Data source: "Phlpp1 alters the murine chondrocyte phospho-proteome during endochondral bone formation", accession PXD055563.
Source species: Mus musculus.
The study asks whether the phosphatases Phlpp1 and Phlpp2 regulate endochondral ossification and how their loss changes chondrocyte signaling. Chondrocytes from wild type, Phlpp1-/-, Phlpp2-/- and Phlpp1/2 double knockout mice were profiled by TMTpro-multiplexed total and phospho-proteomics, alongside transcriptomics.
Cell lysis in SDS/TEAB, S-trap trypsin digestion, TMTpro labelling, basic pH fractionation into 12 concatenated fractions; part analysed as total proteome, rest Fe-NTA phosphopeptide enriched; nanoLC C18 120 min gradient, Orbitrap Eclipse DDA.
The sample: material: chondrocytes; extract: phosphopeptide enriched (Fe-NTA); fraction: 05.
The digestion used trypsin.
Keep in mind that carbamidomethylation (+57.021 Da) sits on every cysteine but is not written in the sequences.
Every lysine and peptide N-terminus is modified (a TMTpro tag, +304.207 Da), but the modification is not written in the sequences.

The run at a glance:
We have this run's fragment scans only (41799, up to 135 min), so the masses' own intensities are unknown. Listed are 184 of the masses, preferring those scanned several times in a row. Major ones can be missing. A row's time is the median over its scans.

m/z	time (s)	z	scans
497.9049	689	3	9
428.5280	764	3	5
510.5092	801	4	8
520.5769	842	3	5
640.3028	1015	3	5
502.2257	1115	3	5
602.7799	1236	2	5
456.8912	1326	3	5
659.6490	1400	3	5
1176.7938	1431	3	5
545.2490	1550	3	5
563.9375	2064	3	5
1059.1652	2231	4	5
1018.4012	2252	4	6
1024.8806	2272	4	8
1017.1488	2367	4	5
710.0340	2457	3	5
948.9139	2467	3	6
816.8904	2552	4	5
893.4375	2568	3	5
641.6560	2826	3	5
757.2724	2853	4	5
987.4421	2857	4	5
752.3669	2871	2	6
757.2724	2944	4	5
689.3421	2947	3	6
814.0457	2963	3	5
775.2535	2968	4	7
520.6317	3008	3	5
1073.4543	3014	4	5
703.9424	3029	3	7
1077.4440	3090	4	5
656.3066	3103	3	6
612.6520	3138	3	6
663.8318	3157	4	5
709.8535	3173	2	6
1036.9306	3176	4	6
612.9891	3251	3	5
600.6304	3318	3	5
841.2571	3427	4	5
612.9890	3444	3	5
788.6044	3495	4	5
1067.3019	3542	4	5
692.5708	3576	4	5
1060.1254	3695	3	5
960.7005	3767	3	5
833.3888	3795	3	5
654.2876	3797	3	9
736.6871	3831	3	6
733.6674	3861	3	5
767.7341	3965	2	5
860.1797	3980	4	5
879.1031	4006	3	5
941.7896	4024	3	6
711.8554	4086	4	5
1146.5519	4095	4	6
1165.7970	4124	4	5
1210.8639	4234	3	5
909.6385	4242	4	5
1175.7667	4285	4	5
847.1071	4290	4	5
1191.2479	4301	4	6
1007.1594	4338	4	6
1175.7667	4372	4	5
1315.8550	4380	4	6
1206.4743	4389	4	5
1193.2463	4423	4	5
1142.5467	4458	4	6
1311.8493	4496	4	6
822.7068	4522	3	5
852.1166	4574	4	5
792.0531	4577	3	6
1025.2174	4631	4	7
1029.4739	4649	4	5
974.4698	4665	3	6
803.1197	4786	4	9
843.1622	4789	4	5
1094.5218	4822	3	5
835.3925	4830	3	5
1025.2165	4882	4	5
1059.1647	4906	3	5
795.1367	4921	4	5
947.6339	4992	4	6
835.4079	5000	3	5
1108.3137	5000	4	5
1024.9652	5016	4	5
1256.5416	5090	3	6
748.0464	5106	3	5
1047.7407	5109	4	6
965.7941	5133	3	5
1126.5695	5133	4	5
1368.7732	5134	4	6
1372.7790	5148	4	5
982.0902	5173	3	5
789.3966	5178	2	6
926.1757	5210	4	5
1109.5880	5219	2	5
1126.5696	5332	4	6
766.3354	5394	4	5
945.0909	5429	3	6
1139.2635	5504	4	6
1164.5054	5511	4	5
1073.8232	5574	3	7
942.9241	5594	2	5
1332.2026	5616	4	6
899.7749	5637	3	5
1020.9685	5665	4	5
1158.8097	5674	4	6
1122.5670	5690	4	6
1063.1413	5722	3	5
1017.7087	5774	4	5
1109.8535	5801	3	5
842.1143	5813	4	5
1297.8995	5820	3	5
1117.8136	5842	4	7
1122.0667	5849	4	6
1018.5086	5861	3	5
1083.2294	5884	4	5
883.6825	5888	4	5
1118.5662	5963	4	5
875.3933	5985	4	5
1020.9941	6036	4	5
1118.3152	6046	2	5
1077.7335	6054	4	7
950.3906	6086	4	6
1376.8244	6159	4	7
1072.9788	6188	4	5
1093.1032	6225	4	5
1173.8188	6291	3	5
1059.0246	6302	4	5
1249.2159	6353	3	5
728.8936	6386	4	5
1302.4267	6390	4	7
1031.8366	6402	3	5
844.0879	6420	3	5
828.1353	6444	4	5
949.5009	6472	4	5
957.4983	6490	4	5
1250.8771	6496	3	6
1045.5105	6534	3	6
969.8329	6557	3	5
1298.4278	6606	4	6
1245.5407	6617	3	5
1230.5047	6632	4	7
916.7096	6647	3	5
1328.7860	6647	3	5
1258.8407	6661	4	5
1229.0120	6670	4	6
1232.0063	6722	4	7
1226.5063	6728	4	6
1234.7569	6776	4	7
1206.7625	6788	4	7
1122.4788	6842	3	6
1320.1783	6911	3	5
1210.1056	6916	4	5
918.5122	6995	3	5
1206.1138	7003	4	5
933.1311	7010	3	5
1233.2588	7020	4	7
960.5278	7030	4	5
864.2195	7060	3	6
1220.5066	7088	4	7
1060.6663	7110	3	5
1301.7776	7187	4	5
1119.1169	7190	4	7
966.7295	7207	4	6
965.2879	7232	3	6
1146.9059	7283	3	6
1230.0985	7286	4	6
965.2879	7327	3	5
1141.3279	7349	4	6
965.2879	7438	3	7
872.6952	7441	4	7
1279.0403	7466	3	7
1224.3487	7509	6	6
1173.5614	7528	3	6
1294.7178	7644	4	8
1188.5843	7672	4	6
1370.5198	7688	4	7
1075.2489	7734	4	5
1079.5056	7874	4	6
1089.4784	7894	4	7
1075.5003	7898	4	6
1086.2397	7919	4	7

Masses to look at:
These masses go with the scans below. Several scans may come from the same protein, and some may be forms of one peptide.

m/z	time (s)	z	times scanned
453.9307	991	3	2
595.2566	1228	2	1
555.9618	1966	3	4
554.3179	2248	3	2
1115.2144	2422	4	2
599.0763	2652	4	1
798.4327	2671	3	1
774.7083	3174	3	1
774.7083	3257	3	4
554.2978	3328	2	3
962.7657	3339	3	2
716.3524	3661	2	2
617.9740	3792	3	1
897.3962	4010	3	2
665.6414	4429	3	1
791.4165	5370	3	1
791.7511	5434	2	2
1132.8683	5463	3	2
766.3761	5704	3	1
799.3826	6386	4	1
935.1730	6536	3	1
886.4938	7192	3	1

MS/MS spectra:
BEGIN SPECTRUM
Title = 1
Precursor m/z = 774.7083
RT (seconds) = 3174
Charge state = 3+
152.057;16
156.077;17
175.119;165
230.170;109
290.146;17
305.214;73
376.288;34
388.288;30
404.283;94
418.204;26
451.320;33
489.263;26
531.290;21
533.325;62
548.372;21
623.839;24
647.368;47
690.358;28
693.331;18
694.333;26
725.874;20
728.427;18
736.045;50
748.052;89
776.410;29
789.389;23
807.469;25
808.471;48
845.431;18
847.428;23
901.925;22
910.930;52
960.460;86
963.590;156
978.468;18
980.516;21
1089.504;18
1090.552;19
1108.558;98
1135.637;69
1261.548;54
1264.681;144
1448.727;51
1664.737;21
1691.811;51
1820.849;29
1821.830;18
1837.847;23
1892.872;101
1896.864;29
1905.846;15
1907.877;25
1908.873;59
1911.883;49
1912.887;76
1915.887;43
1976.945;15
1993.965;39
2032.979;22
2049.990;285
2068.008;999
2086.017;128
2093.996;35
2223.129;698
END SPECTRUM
Peak labels: 175.119 -> y1, 290.146 -> y2, 418.204 -> y3, 531.290 -> y4, 963.590 -> y5, 1135.637 -> y7, 1264.681 -> y8, 690.358 -> y9^2, 404.283 -> b1, 533.325 -> b2, 647.368 -> b3, 776.410 -> b4, 2032.979 -> b12, 623.839 -> y8-H2O^2, 1448.727 -> y10-H3PO4, 789.389 -> y11-H3PO4^2, 1691.811 -> y12-H3PO4, 1820.849 -> y13-H3PO4, 910.930 -> y13-H3PO4^2, 845.431 -> b5-H3PO4, 960.460 -> b6-H3PO4, 1089.504 -> b7-H3PO4, 1261.548 -> b9-H3PO4, 847.428 -> b10-H3PO4^2, 376.288 -> a1, 305.214 -> cleaved tag
ID: VENES[+79.9663]DEGDKIQDR, probability 99%
Source protein: SWI/SNF complex subunit SMARCC1 (Smarcc1, P97496)

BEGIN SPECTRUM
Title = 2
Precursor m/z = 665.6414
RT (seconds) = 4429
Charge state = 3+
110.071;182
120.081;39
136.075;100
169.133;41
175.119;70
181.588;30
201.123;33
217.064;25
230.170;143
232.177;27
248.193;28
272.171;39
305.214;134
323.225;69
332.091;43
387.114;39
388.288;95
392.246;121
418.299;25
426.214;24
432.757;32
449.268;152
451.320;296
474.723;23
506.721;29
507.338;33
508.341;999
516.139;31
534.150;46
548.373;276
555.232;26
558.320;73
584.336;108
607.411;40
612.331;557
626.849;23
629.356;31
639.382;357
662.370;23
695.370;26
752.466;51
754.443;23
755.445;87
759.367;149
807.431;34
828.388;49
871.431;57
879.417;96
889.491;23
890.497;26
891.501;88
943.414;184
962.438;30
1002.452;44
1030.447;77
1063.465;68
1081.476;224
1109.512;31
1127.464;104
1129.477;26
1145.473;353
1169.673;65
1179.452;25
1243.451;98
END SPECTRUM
Peak labels: 451.320 -> y1, 508.341 -> y2, 639.382 -> y3, 752.466 -> y4, 392.246 -> b1, 449.268 -> b2, 612.331 -> b3, 759.367 -> b4, 1243.451 -> b8, 695.370 -> b4-CH4SO, 828.388 -> b5-H3PO4, 943.414 -> b6-H3PO4, 1030.447 -> b7-H3PO4, 1145.473 -> b8-H3PO4, 1179.452 -> b8-CH4SO, 584.336 -> a3, 136.075 -> immonium Y, 305.214 -> cleaved tag
ID: SGYM[+15.9949]S[+79.9663]DSDLMGK, probability 80%; alternatively SGYM[+15.9949]SDS[+79.9663]DLMGK, probability 20%
Positional isomers that this scan does not fully resolve.
Source protein: Neuron navigator 1 (Nav1, A0A589P973)

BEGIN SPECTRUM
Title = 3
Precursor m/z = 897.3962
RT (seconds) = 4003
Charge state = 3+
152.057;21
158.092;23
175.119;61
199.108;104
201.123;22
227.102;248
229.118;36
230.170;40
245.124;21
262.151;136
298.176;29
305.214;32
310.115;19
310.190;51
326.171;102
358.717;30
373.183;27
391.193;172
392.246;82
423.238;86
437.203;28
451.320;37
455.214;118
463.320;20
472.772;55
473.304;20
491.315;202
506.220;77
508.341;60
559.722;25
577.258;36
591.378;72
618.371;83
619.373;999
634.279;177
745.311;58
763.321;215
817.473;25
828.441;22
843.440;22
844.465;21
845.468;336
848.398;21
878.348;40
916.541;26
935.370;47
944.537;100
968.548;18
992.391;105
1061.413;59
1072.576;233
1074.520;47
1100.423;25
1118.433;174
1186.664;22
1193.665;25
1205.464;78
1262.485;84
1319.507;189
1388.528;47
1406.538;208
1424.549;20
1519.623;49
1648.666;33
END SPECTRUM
Peak labels: 175.119 -> y1, 262.151 -> y2, 391.193 -> y3, 506.220 -> y4, 577.258 -> y5, 634.279 -> y6, 763.321 -> y7, 878.348 -> y8, 935.370 -> y9, 992.391 -> y10, 392.246 -> b1, 491.315 -> b2, 619.373 -> b3, 845.468 -> b5, 944.537 -> b6, 1186.664 -> b8, 158.092 -> y1-NH3, 245.124 -> y2-NH3, 373.183 -> y3-H2O, 745.311 -> y7-H2O, 1061.413 -> y11-H3PO4, 1118.433 -> y12-H3PO4, 559.722 -> y12-H3PO4^2, 1205.464 -> y13-H3PO4, 1262.485 -> y14-H3PO4, 1319.507 -> y15-H3PO4, 1406.538 -> y16-H3PO4, 1519.623 -> y17-H3PO4, 1648.666 -> y18-H3PO4, 473.304 -> b2-H2O, 828.441 -> b5-NH3, 463.320 -> a2, 591.378 -> a3, 817.473 -> a5, 916.541 -> a6, 199.108 -> int. PE-CO, 201.123 -> int. LS, 227.102 -> int. PE, 229.118 -> int. EV, 326.171 -> int. PEV, 455.214 -> int. PEVE, 305.214 -> cleaved tag
ID: SVQPEVELSGGSGS[+79.9663]GGDEGADESR, probability 98%
Source protein: Neuron navigator 1 (Nav1, A0A589P973)

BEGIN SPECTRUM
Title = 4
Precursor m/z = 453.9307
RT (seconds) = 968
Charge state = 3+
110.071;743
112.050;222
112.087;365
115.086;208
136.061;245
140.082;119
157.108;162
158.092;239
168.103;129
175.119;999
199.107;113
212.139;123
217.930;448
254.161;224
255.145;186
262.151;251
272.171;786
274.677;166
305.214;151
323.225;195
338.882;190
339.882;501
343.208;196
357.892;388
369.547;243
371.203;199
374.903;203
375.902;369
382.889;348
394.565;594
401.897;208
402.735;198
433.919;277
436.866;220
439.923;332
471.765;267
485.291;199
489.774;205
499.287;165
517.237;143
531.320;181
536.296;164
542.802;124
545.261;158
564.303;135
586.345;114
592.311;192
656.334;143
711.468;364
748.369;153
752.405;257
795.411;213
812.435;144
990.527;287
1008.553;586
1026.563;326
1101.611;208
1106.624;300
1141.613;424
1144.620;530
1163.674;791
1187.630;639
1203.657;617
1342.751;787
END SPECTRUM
Peak labels: 175.119 -> y1, 272.171 -> y2, 485.291 -> y4, 586.345 -> y5, 812.435 -> y7, 274.677 -> b2^2, 157.108 -> y1-H2O, 158.092 -> y1-NH3, 254.161 -> y2-H2O, 255.145 -> y2-NH3, 795.411 -> y7-NH3, 531.320 -> b2-NH3, 536.296 -> b7-NH3^2, 112.087 -> immonium R-NH3, 305.214 -> cleaved tag
ID: SRPETGRPR, probability 85%; alternatively another sequence or form, probability 15%

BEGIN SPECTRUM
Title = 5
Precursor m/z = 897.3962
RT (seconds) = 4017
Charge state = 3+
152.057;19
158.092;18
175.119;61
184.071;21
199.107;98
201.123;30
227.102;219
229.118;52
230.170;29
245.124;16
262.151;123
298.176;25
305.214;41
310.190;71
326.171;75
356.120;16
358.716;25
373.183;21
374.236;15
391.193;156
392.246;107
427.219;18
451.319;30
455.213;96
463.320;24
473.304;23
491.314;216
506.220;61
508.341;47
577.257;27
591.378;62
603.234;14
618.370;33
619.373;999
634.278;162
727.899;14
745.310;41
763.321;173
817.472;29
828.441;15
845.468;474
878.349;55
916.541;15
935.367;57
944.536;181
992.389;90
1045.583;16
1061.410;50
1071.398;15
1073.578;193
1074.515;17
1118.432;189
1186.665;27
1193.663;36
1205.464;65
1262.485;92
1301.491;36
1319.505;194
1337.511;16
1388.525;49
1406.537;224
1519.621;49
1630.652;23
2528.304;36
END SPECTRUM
The same precursor as scan 3 and at about the same time. Shared peaks include that scan's y3, y4, y5, y6, y7, y8, y9 and y10.
Peak labels: 175.119 -> y1, 262.151 -> y2, 391.193 -> y3, 506.220 -> y4, 577.257 -> y5, 634.278 -> y6, 763.321 -> y7, 878.349 -> y8, 935.367 -> y9, 992.389 -> y10, 392.246 -> b1, 491.314 -> b2, 619.373 -> b3, 845.468 -> b5, 944.536 -> b6, 1073.578 -> b7, 1186.665 -> b8, 158.092 -> y1-NH3, 245.124 -> y2-NH3, 373.183 -> y3-H2O, 745.310 -> y7-H2O, 1061.410 -> y11-H3PO4, 1118.432 -> y12-H3PO4, 1205.464 -> y13-H3PO4, 603.234 -> y13-H3PO4^2, 1262.485 -> y14-H3PO4, 1319.505 -> y15-H3PO4, 1406.537 -> y16-H3PO4, 1519.621 -> y17-H3PO4, 473.304 -> b2-H2O, 828.441 -> b5-NH3, 463.320 -> a2, 591.378 -> a3, 817.472 -> a5, 916.541 -> a6, 1045.583 -> a7, 199.107 -> int. PE-CO, 201.123 -> int. LS, 227.102 -> int. PE, 229.118 -> int. EV, 326.171 -> int. PEV, 455.213 -> int. PEVE, 305.214 -> cleaved tag
ID: SVQPEVELSGGSGS[+79.9663]GGDEGADESR, probability 98%
Source protein: Neuron navigator 1 (Nav1, A0A589P973)

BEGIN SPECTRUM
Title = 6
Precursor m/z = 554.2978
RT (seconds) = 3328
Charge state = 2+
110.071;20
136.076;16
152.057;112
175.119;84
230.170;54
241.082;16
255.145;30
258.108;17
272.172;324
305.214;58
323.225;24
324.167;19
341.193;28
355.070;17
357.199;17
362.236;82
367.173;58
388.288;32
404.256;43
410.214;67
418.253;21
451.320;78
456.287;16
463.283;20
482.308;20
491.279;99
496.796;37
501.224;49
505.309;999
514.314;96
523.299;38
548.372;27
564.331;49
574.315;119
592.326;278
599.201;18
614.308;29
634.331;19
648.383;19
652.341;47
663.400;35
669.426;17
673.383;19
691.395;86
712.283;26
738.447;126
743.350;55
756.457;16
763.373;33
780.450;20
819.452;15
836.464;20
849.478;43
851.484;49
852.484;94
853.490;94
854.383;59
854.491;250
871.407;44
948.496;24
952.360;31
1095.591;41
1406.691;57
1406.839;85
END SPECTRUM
Peak labels: 175.119 -> y1, 272.172 -> y2, 362.236 -> b1, 669.426 -> b4, 255.145 -> y2-NH3, 341.193 -> y3-H3PO4, 648.383 -> y6-H3PO4, 738.447 -> b5-H3PO4, 505.309 -> precursor-H3PO4^2, 305.214 -> cleaved tag
ID: GPPLS[+79.9663]PR, probability 98%
Source protein: Queuosine 5'-phosphate N-glycosylase/hydrolase (QNG1, G3X8U3)

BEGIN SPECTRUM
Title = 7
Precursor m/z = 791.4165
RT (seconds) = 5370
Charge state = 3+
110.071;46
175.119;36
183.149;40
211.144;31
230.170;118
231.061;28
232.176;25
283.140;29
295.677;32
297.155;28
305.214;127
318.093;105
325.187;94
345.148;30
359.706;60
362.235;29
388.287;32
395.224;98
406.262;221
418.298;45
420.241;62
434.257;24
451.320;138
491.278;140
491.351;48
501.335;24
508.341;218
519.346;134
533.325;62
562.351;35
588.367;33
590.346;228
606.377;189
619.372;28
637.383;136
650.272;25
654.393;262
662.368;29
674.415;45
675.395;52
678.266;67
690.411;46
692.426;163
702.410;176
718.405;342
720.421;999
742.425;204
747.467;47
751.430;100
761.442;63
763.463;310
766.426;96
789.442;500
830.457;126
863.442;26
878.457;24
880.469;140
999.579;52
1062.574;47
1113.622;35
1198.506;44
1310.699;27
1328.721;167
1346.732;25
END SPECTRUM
Peak labels: 451.320 -> y1, 508.341 -> y2, 637.383 -> y3, 766.426 -> y4, 880.469 -> y5, 420.241 -> b1, 491.278 -> b2, 590.346 -> b3, 718.405 -> b4, 789.442 -> b5, 999.579 -> b7, 1113.622 -> b8, 619.372 -> y3-H2O, 863.442 -> y5-NH3, 1062.574 -> y7-H3PO4, 562.351 -> a3, 690.411 -> a4, 761.442 -> a5, 297.155 -> int. QAP, 325.187 -> int. PLN, 305.214 -> cleaved tag
ID: DAVQAPLNVS[+79.9663]LNEEGK, probability 99%
Source protein: Nucleoprotein TPR (Tpr, F6ZDS4)

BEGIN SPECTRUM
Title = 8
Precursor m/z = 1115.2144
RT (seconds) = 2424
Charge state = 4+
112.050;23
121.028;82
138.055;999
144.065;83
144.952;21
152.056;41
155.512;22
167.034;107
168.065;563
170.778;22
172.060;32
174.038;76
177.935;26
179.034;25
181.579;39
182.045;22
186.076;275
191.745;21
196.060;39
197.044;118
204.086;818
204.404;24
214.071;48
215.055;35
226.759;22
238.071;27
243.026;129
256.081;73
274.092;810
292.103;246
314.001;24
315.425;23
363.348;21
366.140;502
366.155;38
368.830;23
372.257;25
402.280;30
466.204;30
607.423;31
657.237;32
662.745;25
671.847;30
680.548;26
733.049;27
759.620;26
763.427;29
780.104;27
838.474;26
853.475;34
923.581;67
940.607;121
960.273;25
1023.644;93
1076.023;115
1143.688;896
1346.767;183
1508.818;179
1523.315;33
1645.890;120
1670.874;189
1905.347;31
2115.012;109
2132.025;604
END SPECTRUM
Peak labels: -
ID: no reliable match

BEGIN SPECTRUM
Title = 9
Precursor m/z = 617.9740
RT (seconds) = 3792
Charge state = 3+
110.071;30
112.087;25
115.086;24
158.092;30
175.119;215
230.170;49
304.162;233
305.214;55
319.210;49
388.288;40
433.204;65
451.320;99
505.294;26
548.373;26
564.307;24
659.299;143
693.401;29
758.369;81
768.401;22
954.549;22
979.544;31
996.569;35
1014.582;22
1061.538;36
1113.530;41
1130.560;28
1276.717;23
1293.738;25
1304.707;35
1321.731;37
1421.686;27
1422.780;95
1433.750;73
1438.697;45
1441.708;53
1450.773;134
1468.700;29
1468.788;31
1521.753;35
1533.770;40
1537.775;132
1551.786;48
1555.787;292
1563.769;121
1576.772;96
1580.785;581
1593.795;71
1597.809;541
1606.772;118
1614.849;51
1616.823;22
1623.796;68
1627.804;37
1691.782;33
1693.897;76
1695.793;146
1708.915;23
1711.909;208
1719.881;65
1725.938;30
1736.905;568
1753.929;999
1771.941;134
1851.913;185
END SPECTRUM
Peak labels: 175.119 -> y1, 304.162 -> y2, 433.204 -> y3, 659.299 -> y5, 758.369 -> y6, 1061.538 -> y8, 158.092 -> y1-NH3, 1130.560 -> y9-H3PO4, 693.401 -> b3-H3PO4, 996.569 -> b5-H3PO4, 1321.731 -> b8-H3PO4, 1450.773 -> b9-H3PO4, 1851.913 -> precursor, 112.087 -> immonium R-NH3, 305.214 -> cleaved tag
ID: RYS[+79.9663]FRVPEEER, probability 99%
Source protein: Serine/threonine-protein kinase MRCK alpha (Cdc42bpa, Q3UU96)

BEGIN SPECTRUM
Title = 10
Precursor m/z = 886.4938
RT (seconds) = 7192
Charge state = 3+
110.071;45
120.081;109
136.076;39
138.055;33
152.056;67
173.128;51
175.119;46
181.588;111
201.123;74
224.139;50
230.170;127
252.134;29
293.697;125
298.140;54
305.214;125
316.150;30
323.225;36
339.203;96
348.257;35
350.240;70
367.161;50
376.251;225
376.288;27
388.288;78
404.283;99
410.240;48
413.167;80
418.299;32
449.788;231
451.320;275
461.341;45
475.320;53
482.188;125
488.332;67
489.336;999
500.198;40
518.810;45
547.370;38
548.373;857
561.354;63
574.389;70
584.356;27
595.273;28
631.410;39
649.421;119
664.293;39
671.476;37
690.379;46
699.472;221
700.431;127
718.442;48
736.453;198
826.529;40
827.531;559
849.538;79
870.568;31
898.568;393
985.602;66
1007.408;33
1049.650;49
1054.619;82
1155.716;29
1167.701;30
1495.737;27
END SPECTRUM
Peak labels: 451.320 -> y1, 548.373 -> y2, 649.421 -> y3, 736.453 -> y4, 849.538 -> y5, 1049.650 -> y7, 376.251 -> b1, 489.336 -> b2, 699.472 -> b4, 827.531 -> b5, 898.568 -> b6, 985.602 -> b7, 1495.737 -> b11, 631.410 -> y3-H2O, 718.442 -> y4-H2O, 1054.619 -> b8-H3PO4, 1167.701 -> b9-H3PO4, 348.257 -> a1, 461.341 -> a2, 671.476 -> a4, 870.568 -> a6, 173.128 -> int. IS-CO, 201.123 -> int. IS, 298.140 -> int. DIS-H2O, 316.150 -> int. DIS, 339.203 -> int. PLQ, 410.240 -> int. PLQA, 305.214 -> cleaved tag
ID: AIPLQASS[+79.9663]LDDISLLSTPK, probability 98%
Source protein: Nucleoprotein TPR (Tpr, F6ZDS4)

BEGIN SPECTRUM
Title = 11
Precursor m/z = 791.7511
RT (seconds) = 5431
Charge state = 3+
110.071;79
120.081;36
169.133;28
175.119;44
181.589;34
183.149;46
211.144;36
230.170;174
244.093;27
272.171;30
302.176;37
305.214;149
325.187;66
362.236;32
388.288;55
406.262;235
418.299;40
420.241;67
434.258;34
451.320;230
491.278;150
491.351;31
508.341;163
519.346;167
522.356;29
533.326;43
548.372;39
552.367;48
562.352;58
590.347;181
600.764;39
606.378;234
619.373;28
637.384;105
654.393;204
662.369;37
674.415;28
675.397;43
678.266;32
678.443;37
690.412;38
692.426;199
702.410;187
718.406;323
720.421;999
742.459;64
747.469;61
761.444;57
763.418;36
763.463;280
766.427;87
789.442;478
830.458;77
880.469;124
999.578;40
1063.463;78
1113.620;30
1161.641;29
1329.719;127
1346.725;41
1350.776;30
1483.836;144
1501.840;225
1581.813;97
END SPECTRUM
Peak labels: 451.320 -> y1, 508.341 -> y2, 637.384 -> y3, 766.427 -> y4, 880.469 -> y5, 420.241 -> b1, 491.278 -> b2, 590.347 -> b3, 718.406 -> b4, 789.442 -> b5, 999.578 -> b7, 1113.620 -> b8, 619.373 -> y3-H2O, 1161.641 -> y8-H3PO4, 562.352 -> a3, 690.412 -> a4, 761.444 -> a5, 325.187 -> int. PLN, 305.214 -> cleaved tag
ID: DAVQAPLNVS[+79.9663]LNEEGK with an M+1 precursor, probability 99%
Source protein: Nucleoprotein TPR (Tpr, F6ZDS4)

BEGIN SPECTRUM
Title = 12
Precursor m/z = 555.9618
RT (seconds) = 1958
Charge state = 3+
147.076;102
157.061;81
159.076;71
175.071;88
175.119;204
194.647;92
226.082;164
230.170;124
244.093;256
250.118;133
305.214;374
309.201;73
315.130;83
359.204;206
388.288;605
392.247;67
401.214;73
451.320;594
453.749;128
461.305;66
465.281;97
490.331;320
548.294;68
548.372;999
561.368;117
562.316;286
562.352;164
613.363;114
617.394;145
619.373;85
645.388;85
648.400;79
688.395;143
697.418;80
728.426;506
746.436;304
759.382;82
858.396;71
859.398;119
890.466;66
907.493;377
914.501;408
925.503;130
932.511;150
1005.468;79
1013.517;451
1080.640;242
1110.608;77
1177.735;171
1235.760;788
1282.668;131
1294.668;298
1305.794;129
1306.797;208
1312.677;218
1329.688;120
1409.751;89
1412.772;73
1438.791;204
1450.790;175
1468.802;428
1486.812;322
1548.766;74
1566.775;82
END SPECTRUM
Peak labels: -
ID: unknown

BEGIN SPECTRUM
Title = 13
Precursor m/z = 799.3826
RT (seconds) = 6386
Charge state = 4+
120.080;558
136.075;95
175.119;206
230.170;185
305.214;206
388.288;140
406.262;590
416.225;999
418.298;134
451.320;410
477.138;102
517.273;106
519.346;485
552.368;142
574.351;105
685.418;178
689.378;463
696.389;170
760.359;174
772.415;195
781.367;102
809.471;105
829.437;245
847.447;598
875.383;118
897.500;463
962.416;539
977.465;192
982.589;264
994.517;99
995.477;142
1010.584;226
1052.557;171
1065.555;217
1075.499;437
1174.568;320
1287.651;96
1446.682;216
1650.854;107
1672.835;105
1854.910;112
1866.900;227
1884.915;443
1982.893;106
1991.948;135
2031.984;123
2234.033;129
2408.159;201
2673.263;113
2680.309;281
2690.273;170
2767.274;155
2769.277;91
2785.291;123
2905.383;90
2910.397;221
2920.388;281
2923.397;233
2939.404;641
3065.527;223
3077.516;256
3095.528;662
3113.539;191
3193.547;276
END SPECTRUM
Peak labels: -
ID: unassigned

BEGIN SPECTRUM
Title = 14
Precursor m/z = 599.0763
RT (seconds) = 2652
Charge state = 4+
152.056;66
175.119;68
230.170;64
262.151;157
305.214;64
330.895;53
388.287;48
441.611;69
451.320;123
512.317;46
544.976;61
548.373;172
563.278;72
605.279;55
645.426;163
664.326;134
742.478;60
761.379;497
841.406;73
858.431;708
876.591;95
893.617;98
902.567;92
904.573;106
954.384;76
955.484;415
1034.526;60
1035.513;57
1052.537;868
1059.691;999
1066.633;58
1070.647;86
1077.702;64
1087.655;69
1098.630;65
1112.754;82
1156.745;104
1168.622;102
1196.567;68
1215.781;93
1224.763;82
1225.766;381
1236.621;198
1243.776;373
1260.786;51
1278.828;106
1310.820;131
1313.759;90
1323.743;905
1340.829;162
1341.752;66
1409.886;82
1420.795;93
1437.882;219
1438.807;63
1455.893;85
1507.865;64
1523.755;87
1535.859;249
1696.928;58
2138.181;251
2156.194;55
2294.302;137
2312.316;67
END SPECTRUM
Peak labels: 175.119 -> y1, 262.151 -> y2, 563.278 -> y5, 664.326 -> y6, 761.379 -> y7, 858.431 -> y8, 955.484 -> y9, 1052.537 -> y10, 1236.621 -> y12, 893.617 -> b2, 330.895 -> b3^3, 1341.752 -> b6, 1438.807 -> b7, 1535.859 -> b8, 544.976 -> b9^3, 841.406 -> y8-NH3, 1034.526 -> y10-H2O, 1035.513 -> y10-NH3, 876.591 -> b2-NH3, 1059.691 -> b4-H3PO4, 1156.745 -> b5-H3PO4, 1243.776 -> b6-H3PO4, 1323.743 -> b6-H2O, 1340.829 -> b7-H3PO4, 1420.795 -> b7-H2O, 1437.882 -> b8-H3PO4, 1313.759 -> a6, 1507.865 -> a8, 305.214 -> cleaved tag
ID: RKPS[+79.9663]PSPPPPTATESR, probability 95%
Source protein: SWI/SNF complex subunit SMARCC1 (Smarcc1, P97496)

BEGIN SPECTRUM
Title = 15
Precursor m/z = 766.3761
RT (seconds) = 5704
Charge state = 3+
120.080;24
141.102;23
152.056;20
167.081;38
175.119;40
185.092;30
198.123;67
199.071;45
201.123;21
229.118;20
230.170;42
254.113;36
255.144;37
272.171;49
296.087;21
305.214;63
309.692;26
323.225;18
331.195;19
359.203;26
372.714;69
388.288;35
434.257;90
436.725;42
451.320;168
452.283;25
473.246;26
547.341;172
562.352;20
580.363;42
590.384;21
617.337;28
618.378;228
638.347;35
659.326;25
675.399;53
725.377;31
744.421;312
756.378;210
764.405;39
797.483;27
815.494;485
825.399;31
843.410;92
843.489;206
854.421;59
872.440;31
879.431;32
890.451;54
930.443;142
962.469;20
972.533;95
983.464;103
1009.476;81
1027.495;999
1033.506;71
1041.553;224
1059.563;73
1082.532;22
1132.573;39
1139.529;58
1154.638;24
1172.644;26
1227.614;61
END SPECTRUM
Peak labels: 175.119 -> y1, 272.171 -> y2, 359.203 -> y3, 473.246 -> y4, 659.326 -> y5, 756.378 -> y6, 843.410 -> y7, 930.443 -> y8, 1027.495 -> y9, 1227.614 -> y11, 434.257 -> b1, 547.341 -> b2, 618.378 -> b3, 675.399 -> b4, 255.144 -> y2-NH3, 825.399 -> y7-H2O, 1009.476 -> y9-H2O, 744.421 -> b5-H3PO4, 843.489 -> b6-H3PO4, 972.533 -> b7-H3PO4, 1059.563 -> b8-H3PO4, 1139.529 -> b8-H2O, 1172.644 -> b9-H3PO4, 590.384 -> a3, 167.081 -> int. PS-H2O, 185.092 -> int. PS, 201.123 -> int. SL, 229.118 -> int. VE, 305.214 -> cleaved tag
ID: ELAGS[+79.9663]VESLPSSPWNSPR, probability 99%
Source protein: Neuron navigator 1 (Nav1, A0A589P973)

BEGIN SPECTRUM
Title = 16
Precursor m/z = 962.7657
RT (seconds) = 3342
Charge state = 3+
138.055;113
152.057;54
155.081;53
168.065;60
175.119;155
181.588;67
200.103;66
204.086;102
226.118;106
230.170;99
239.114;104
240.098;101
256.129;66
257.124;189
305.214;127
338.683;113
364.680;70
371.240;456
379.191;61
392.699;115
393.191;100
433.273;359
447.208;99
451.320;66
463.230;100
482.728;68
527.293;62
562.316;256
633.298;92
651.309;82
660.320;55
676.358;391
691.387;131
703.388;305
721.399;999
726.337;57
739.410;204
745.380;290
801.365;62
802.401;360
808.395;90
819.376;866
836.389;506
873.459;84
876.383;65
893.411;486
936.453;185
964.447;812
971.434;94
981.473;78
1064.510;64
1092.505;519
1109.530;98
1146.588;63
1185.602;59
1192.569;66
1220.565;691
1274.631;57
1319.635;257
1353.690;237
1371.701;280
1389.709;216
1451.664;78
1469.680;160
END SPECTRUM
Peak labels: -
ID: unknown

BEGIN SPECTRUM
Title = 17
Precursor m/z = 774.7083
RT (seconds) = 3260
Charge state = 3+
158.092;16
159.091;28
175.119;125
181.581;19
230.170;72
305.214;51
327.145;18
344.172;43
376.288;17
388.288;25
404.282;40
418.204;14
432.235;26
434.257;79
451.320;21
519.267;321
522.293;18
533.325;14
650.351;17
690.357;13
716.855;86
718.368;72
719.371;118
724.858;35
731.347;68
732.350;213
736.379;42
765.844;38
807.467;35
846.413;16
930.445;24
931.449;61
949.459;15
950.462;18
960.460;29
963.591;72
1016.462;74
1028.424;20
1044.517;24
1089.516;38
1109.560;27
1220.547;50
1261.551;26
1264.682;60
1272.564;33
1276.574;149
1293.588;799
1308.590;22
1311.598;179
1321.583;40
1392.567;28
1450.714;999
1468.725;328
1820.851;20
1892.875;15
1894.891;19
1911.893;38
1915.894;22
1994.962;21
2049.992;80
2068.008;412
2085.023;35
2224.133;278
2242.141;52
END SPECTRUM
The same precursor as scan 1. Recurring here: that scan's b1, b2, y1, y3, y5, y8 and y9^2.
Peak labels: 175.119 -> y1, 418.204 -> y3, 963.591 -> y5, 1264.682 -> y8, 690.357 -> y9^2, 404.282 -> b1, 533.325 -> b2, 158.092 -> y1-NH3, 846.413 -> y12-H3PO4^2, 1820.851 -> y13-H3PO4, 960.460 -> b6-H3PO4, 1261.551 -> b9-H3PO4, 376.288 -> a1, 305.214 -> cleaved tag
ID: VENES[+79.9663]DEGDKIQDR, probability 90%
Source protein: SWI/SNF complex subunit SMARCC1 (Smarcc1, P97496)

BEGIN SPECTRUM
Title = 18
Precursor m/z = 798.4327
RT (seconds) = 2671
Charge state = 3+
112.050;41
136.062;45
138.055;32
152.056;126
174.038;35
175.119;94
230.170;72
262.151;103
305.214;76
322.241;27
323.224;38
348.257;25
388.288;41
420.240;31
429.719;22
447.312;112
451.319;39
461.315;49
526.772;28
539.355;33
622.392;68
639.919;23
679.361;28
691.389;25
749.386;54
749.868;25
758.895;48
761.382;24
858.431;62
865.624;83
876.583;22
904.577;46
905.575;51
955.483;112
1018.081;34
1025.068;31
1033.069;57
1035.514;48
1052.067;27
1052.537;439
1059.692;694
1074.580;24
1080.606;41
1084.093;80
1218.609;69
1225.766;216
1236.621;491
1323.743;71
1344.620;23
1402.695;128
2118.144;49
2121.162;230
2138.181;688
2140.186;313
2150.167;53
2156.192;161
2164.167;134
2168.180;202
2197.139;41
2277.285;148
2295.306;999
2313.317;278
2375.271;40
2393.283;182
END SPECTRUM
The same neutral mass as scan 14, at another charge and at about the same time. Recurring here: that scan's y1, y2, y7, y8, y9, y10 and y12.
Peak labels: 175.119 -> y1, 262.151 -> y2, 761.382 -> y7, 858.431 -> y8, 429.719 -> y8^2, 955.483 -> y9, 1052.537 -> y10, 526.772 -> y10^2, 1236.621 -> y12, 461.315 -> b1, 447.312 -> b2^2, 1035.514 -> y10-NH3, 1218.609 -> y12-H2O, 1402.695 -> y14-H3PO4, 876.583 -> b2-NH3, 1059.692 -> b4-H3PO4, 1323.743 -> b6-H2O, 622.392 -> b6-H3PO4^2, 865.624 -> a2, 2393.283 -> precursor, 305.214 -> cleaved tag
ID: RKPS[+79.9663]PSPPPPTATESR, probability 85%; alternatively RKPSPS[+79.9663]PPPPTATESR, probability 10%
Positional isomers that this scan does not fully resolve.
Source protein: SWI/SNF complex subunit SMARCC1 (Smarcc1, P97496)

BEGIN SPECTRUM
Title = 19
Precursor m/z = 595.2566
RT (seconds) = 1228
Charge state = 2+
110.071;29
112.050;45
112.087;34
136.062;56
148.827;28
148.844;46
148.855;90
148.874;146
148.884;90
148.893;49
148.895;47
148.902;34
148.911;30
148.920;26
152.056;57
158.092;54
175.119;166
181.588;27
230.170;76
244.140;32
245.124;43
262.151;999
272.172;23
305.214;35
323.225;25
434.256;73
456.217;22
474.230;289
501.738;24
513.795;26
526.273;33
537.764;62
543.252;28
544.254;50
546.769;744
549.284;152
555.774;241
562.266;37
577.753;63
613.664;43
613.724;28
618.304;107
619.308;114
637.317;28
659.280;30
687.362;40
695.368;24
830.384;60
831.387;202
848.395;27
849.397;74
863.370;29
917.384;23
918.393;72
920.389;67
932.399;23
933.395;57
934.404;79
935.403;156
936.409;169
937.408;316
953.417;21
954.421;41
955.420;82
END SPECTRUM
Peak labels: 175.119 -> y1, 262.151 -> y2, 474.230 -> y4, 434.256 -> b1, 549.284 -> b2, 158.092 -> y1-NH3, 244.140 -> y2-H2O, 245.124 -> y2-NH3, 456.217 -> y4-H2O, 543.252 -> y5-H3PO4, 618.304 -> b3-H3PO4, 830.384 -> b5-H3PO4, 112.087 -> immonium R-NH3, 305.214 -> cleaved tag
ID: EDS[+79.9663]PDSR, probability 99%
Source protein: BRCA1-A complex subunit RAP80 (Uimc1, Q5U5Q9)

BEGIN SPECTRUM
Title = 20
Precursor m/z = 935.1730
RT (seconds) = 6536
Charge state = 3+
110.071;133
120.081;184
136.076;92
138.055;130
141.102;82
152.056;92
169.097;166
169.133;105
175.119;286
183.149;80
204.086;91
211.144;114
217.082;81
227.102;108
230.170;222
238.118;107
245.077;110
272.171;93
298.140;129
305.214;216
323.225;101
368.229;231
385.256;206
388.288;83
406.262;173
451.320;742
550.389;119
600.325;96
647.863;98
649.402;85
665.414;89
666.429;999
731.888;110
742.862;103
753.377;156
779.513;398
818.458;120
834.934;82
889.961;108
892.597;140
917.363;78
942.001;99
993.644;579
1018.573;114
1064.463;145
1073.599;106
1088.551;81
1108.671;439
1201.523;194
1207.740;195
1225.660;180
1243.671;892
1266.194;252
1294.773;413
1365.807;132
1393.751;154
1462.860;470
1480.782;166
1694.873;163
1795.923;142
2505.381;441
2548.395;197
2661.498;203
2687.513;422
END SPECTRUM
Peak labels: 175.119 -> y1, 385.256 -> y3, 666.429 -> y6, 779.513 -> y7, 892.597 -> y8, 993.644 -> y9, 1108.671 -> y10, 1207.740 -> y11, 1294.773 -> y12, 1365.807 -> y13, 1462.860 -> y14, 1073.599 -> b8, 368.229 -> y3-NH3, 649.402 -> y6-NH3, 1243.671 -> b10-H3PO4, 141.102 -> int. PA-CO, 169.097 -> int. PA, 183.149 -> int. LP-CO, 211.144 -> int. LP, 217.082 -> int. DT, 305.214 -> cleaved tag
ID: ARPAAQSSTS[+79.9663]PASVDTLLPALPLR, probability 85%; alternatively ARPAAQSST[+79.9663]SPASVDTLLPALPLR, probability 10%
Positional isomers that this scan does not fully resolve.
Source protein: Centrosomal protein of 170 kDa protein B (Cep170b, Q80U49)

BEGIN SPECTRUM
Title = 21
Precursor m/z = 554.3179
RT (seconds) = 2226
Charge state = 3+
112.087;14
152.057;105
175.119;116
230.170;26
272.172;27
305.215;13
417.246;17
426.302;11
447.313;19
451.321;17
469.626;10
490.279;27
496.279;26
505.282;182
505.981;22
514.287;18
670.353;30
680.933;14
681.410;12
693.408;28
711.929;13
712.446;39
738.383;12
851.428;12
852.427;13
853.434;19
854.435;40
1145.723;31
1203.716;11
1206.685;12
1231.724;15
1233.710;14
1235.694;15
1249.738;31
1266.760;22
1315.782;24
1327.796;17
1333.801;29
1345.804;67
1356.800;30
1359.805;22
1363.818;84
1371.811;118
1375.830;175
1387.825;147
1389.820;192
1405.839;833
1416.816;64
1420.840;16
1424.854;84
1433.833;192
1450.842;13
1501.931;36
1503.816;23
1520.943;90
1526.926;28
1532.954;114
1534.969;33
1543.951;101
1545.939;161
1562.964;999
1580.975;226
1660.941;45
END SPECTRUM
Peak labels: -
ID: no reliable match

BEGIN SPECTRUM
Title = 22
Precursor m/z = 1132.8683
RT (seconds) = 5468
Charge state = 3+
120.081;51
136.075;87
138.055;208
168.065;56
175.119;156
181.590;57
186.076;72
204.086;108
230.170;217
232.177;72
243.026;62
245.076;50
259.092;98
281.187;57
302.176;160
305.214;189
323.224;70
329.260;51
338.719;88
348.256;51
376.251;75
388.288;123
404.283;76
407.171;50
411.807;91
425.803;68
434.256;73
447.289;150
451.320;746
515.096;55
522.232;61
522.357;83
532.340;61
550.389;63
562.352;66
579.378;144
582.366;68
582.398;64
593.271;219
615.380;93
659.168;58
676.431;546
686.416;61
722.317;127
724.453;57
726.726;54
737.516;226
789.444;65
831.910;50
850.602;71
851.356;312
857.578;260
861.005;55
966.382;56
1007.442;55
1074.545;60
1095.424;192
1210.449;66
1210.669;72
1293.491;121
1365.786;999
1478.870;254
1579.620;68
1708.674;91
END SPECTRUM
Peak labels: 175.119 -> y1, 522.232 -> y4, 593.271 -> y5, 722.317 -> y6, 851.356 -> y7, 966.382 -> y8, 1095.424 -> y9, 1210.449 -> y10, 737.516 -> b1, 850.602 -> b2, 425.803 -> b2^2, 582.366 -> b5^2, 1365.786 -> b7, 1478.870 -> b8, 861.005 -> b10^2, 1293.491 -> y11-H3PO4, 305.214 -> cleaved tag
ID: KLPSESDLLEGEVT[+79.9663]DEDEEAEMSR, probability 99%
Source protein: Inactive phospholipase C-like protein 1 (Plcl1, Q3USB7)

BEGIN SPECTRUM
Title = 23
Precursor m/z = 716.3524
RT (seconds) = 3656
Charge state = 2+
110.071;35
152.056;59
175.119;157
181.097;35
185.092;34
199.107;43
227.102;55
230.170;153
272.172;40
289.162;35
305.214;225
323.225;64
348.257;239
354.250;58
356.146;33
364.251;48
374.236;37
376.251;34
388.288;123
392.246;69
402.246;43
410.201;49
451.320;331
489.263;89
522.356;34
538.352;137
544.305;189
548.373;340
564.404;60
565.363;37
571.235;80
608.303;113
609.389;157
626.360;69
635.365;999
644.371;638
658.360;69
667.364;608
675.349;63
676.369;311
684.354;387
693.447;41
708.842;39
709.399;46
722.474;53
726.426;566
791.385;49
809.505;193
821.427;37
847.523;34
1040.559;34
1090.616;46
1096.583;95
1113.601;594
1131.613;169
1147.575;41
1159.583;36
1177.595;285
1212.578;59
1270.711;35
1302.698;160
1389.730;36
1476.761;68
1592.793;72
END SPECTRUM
Peak labels: 175.119 -> y1, 289.162 -> y2, 402.246 -> y3, 726.426 -> y6, 392.246 -> b1, 709.399 -> y6-NH3, 608.303 -> b3-H3PO4, 364.251 -> a1, 667.364 -> precursor-H3PO4^2, 684.354 -> precursor-CH4SO^2, 305.214 -> cleaved tag
ID: SM[+15.9949]S[+79.9663]PNLLNR, probability 95%
Source protein: Isoform 5 of Meiosis regulator and mRNA stability factor 1 (Marf1, Q8BJ34-5)

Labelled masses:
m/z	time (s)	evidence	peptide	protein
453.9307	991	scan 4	SRPETGRPR	-
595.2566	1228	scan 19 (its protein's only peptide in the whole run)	EDS[+79.9663]PDSR	Uimc1 (rests on one peptide)
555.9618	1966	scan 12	not assigned	-
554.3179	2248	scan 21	not assigned	-
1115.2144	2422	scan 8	not assigned	-
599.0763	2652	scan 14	RKPS[+79.9663]PSPPPPTATESR	Smarcc1
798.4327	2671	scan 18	RKPS[+79.9663]PSPPPPTATESR (site uncertain)	Smarcc1
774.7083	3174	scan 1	VENES[+79.9663]DEGDKIQDR	Smarcc1
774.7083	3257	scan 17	VENES[+79.9663]DEGDKIQDR	Smarcc1
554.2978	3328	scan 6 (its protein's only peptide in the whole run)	GPPLS[+79.9663]PR	QNG1 (rests on one peptide)
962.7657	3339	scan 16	not assigned	-
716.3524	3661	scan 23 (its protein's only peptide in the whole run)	SM[+15.9949]S[+79.9663]PNLLNR	Marf1 (rests on one peptide)
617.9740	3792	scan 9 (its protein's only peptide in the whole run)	RYS[+79.9663]FRVPEEER	Cdc42bpa (rests on one peptide)
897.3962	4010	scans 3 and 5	SVQPEVELSGGSGS[+79.9663]GGDEGADESR	Nav1
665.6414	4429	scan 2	SGYM[+15.9949]S[+79.9663]DSDLMGK (site uncertain)	Nav1
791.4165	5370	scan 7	DAVQAPLNVS[+79.9663]LNEEGK	Tpr
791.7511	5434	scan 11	DAVQAPLNVS[+79.9663]LNEEGK with an M+1 precursor	Tpr
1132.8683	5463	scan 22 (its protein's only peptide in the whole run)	KLPSESDLLEGEVT[+79.9663]DEDEEAEMSR	Plcl1 (rests on one peptide)
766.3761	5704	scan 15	ELAGS[+79.9663]VESLPSSPWNSPR	Nav1
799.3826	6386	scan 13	not assigned	-
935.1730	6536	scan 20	ARPAAQSSTS[+79.9663]PASVDTLLPALPLR (site uncertain)	Cep170b
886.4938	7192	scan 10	AIPLQASS[+79.9663]LDDISLLSTPK	Tpr

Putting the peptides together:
- Scans 1, 14, 17 and 18: 2 peptides of SWI/SNF complex subunit SMARCC1 (Smarcc1, P97496). These scans cover residues 324-339 and 796-809 of its 1104 residues.
- Scans 2, 3, 5 and 15: 3 peptides of Neuron navigator 1 (Nav1, A0A589P973). These scans cover residues 88-105, 291-314 and 673-684 of its 2098 residues.
- Scans 7, 10 and 11: 2 peptides of Nucleoprotein TPR (Tpr, F6ZDS4). These scans cover residues 699-717 and 1250-1265 of its 2431 residues.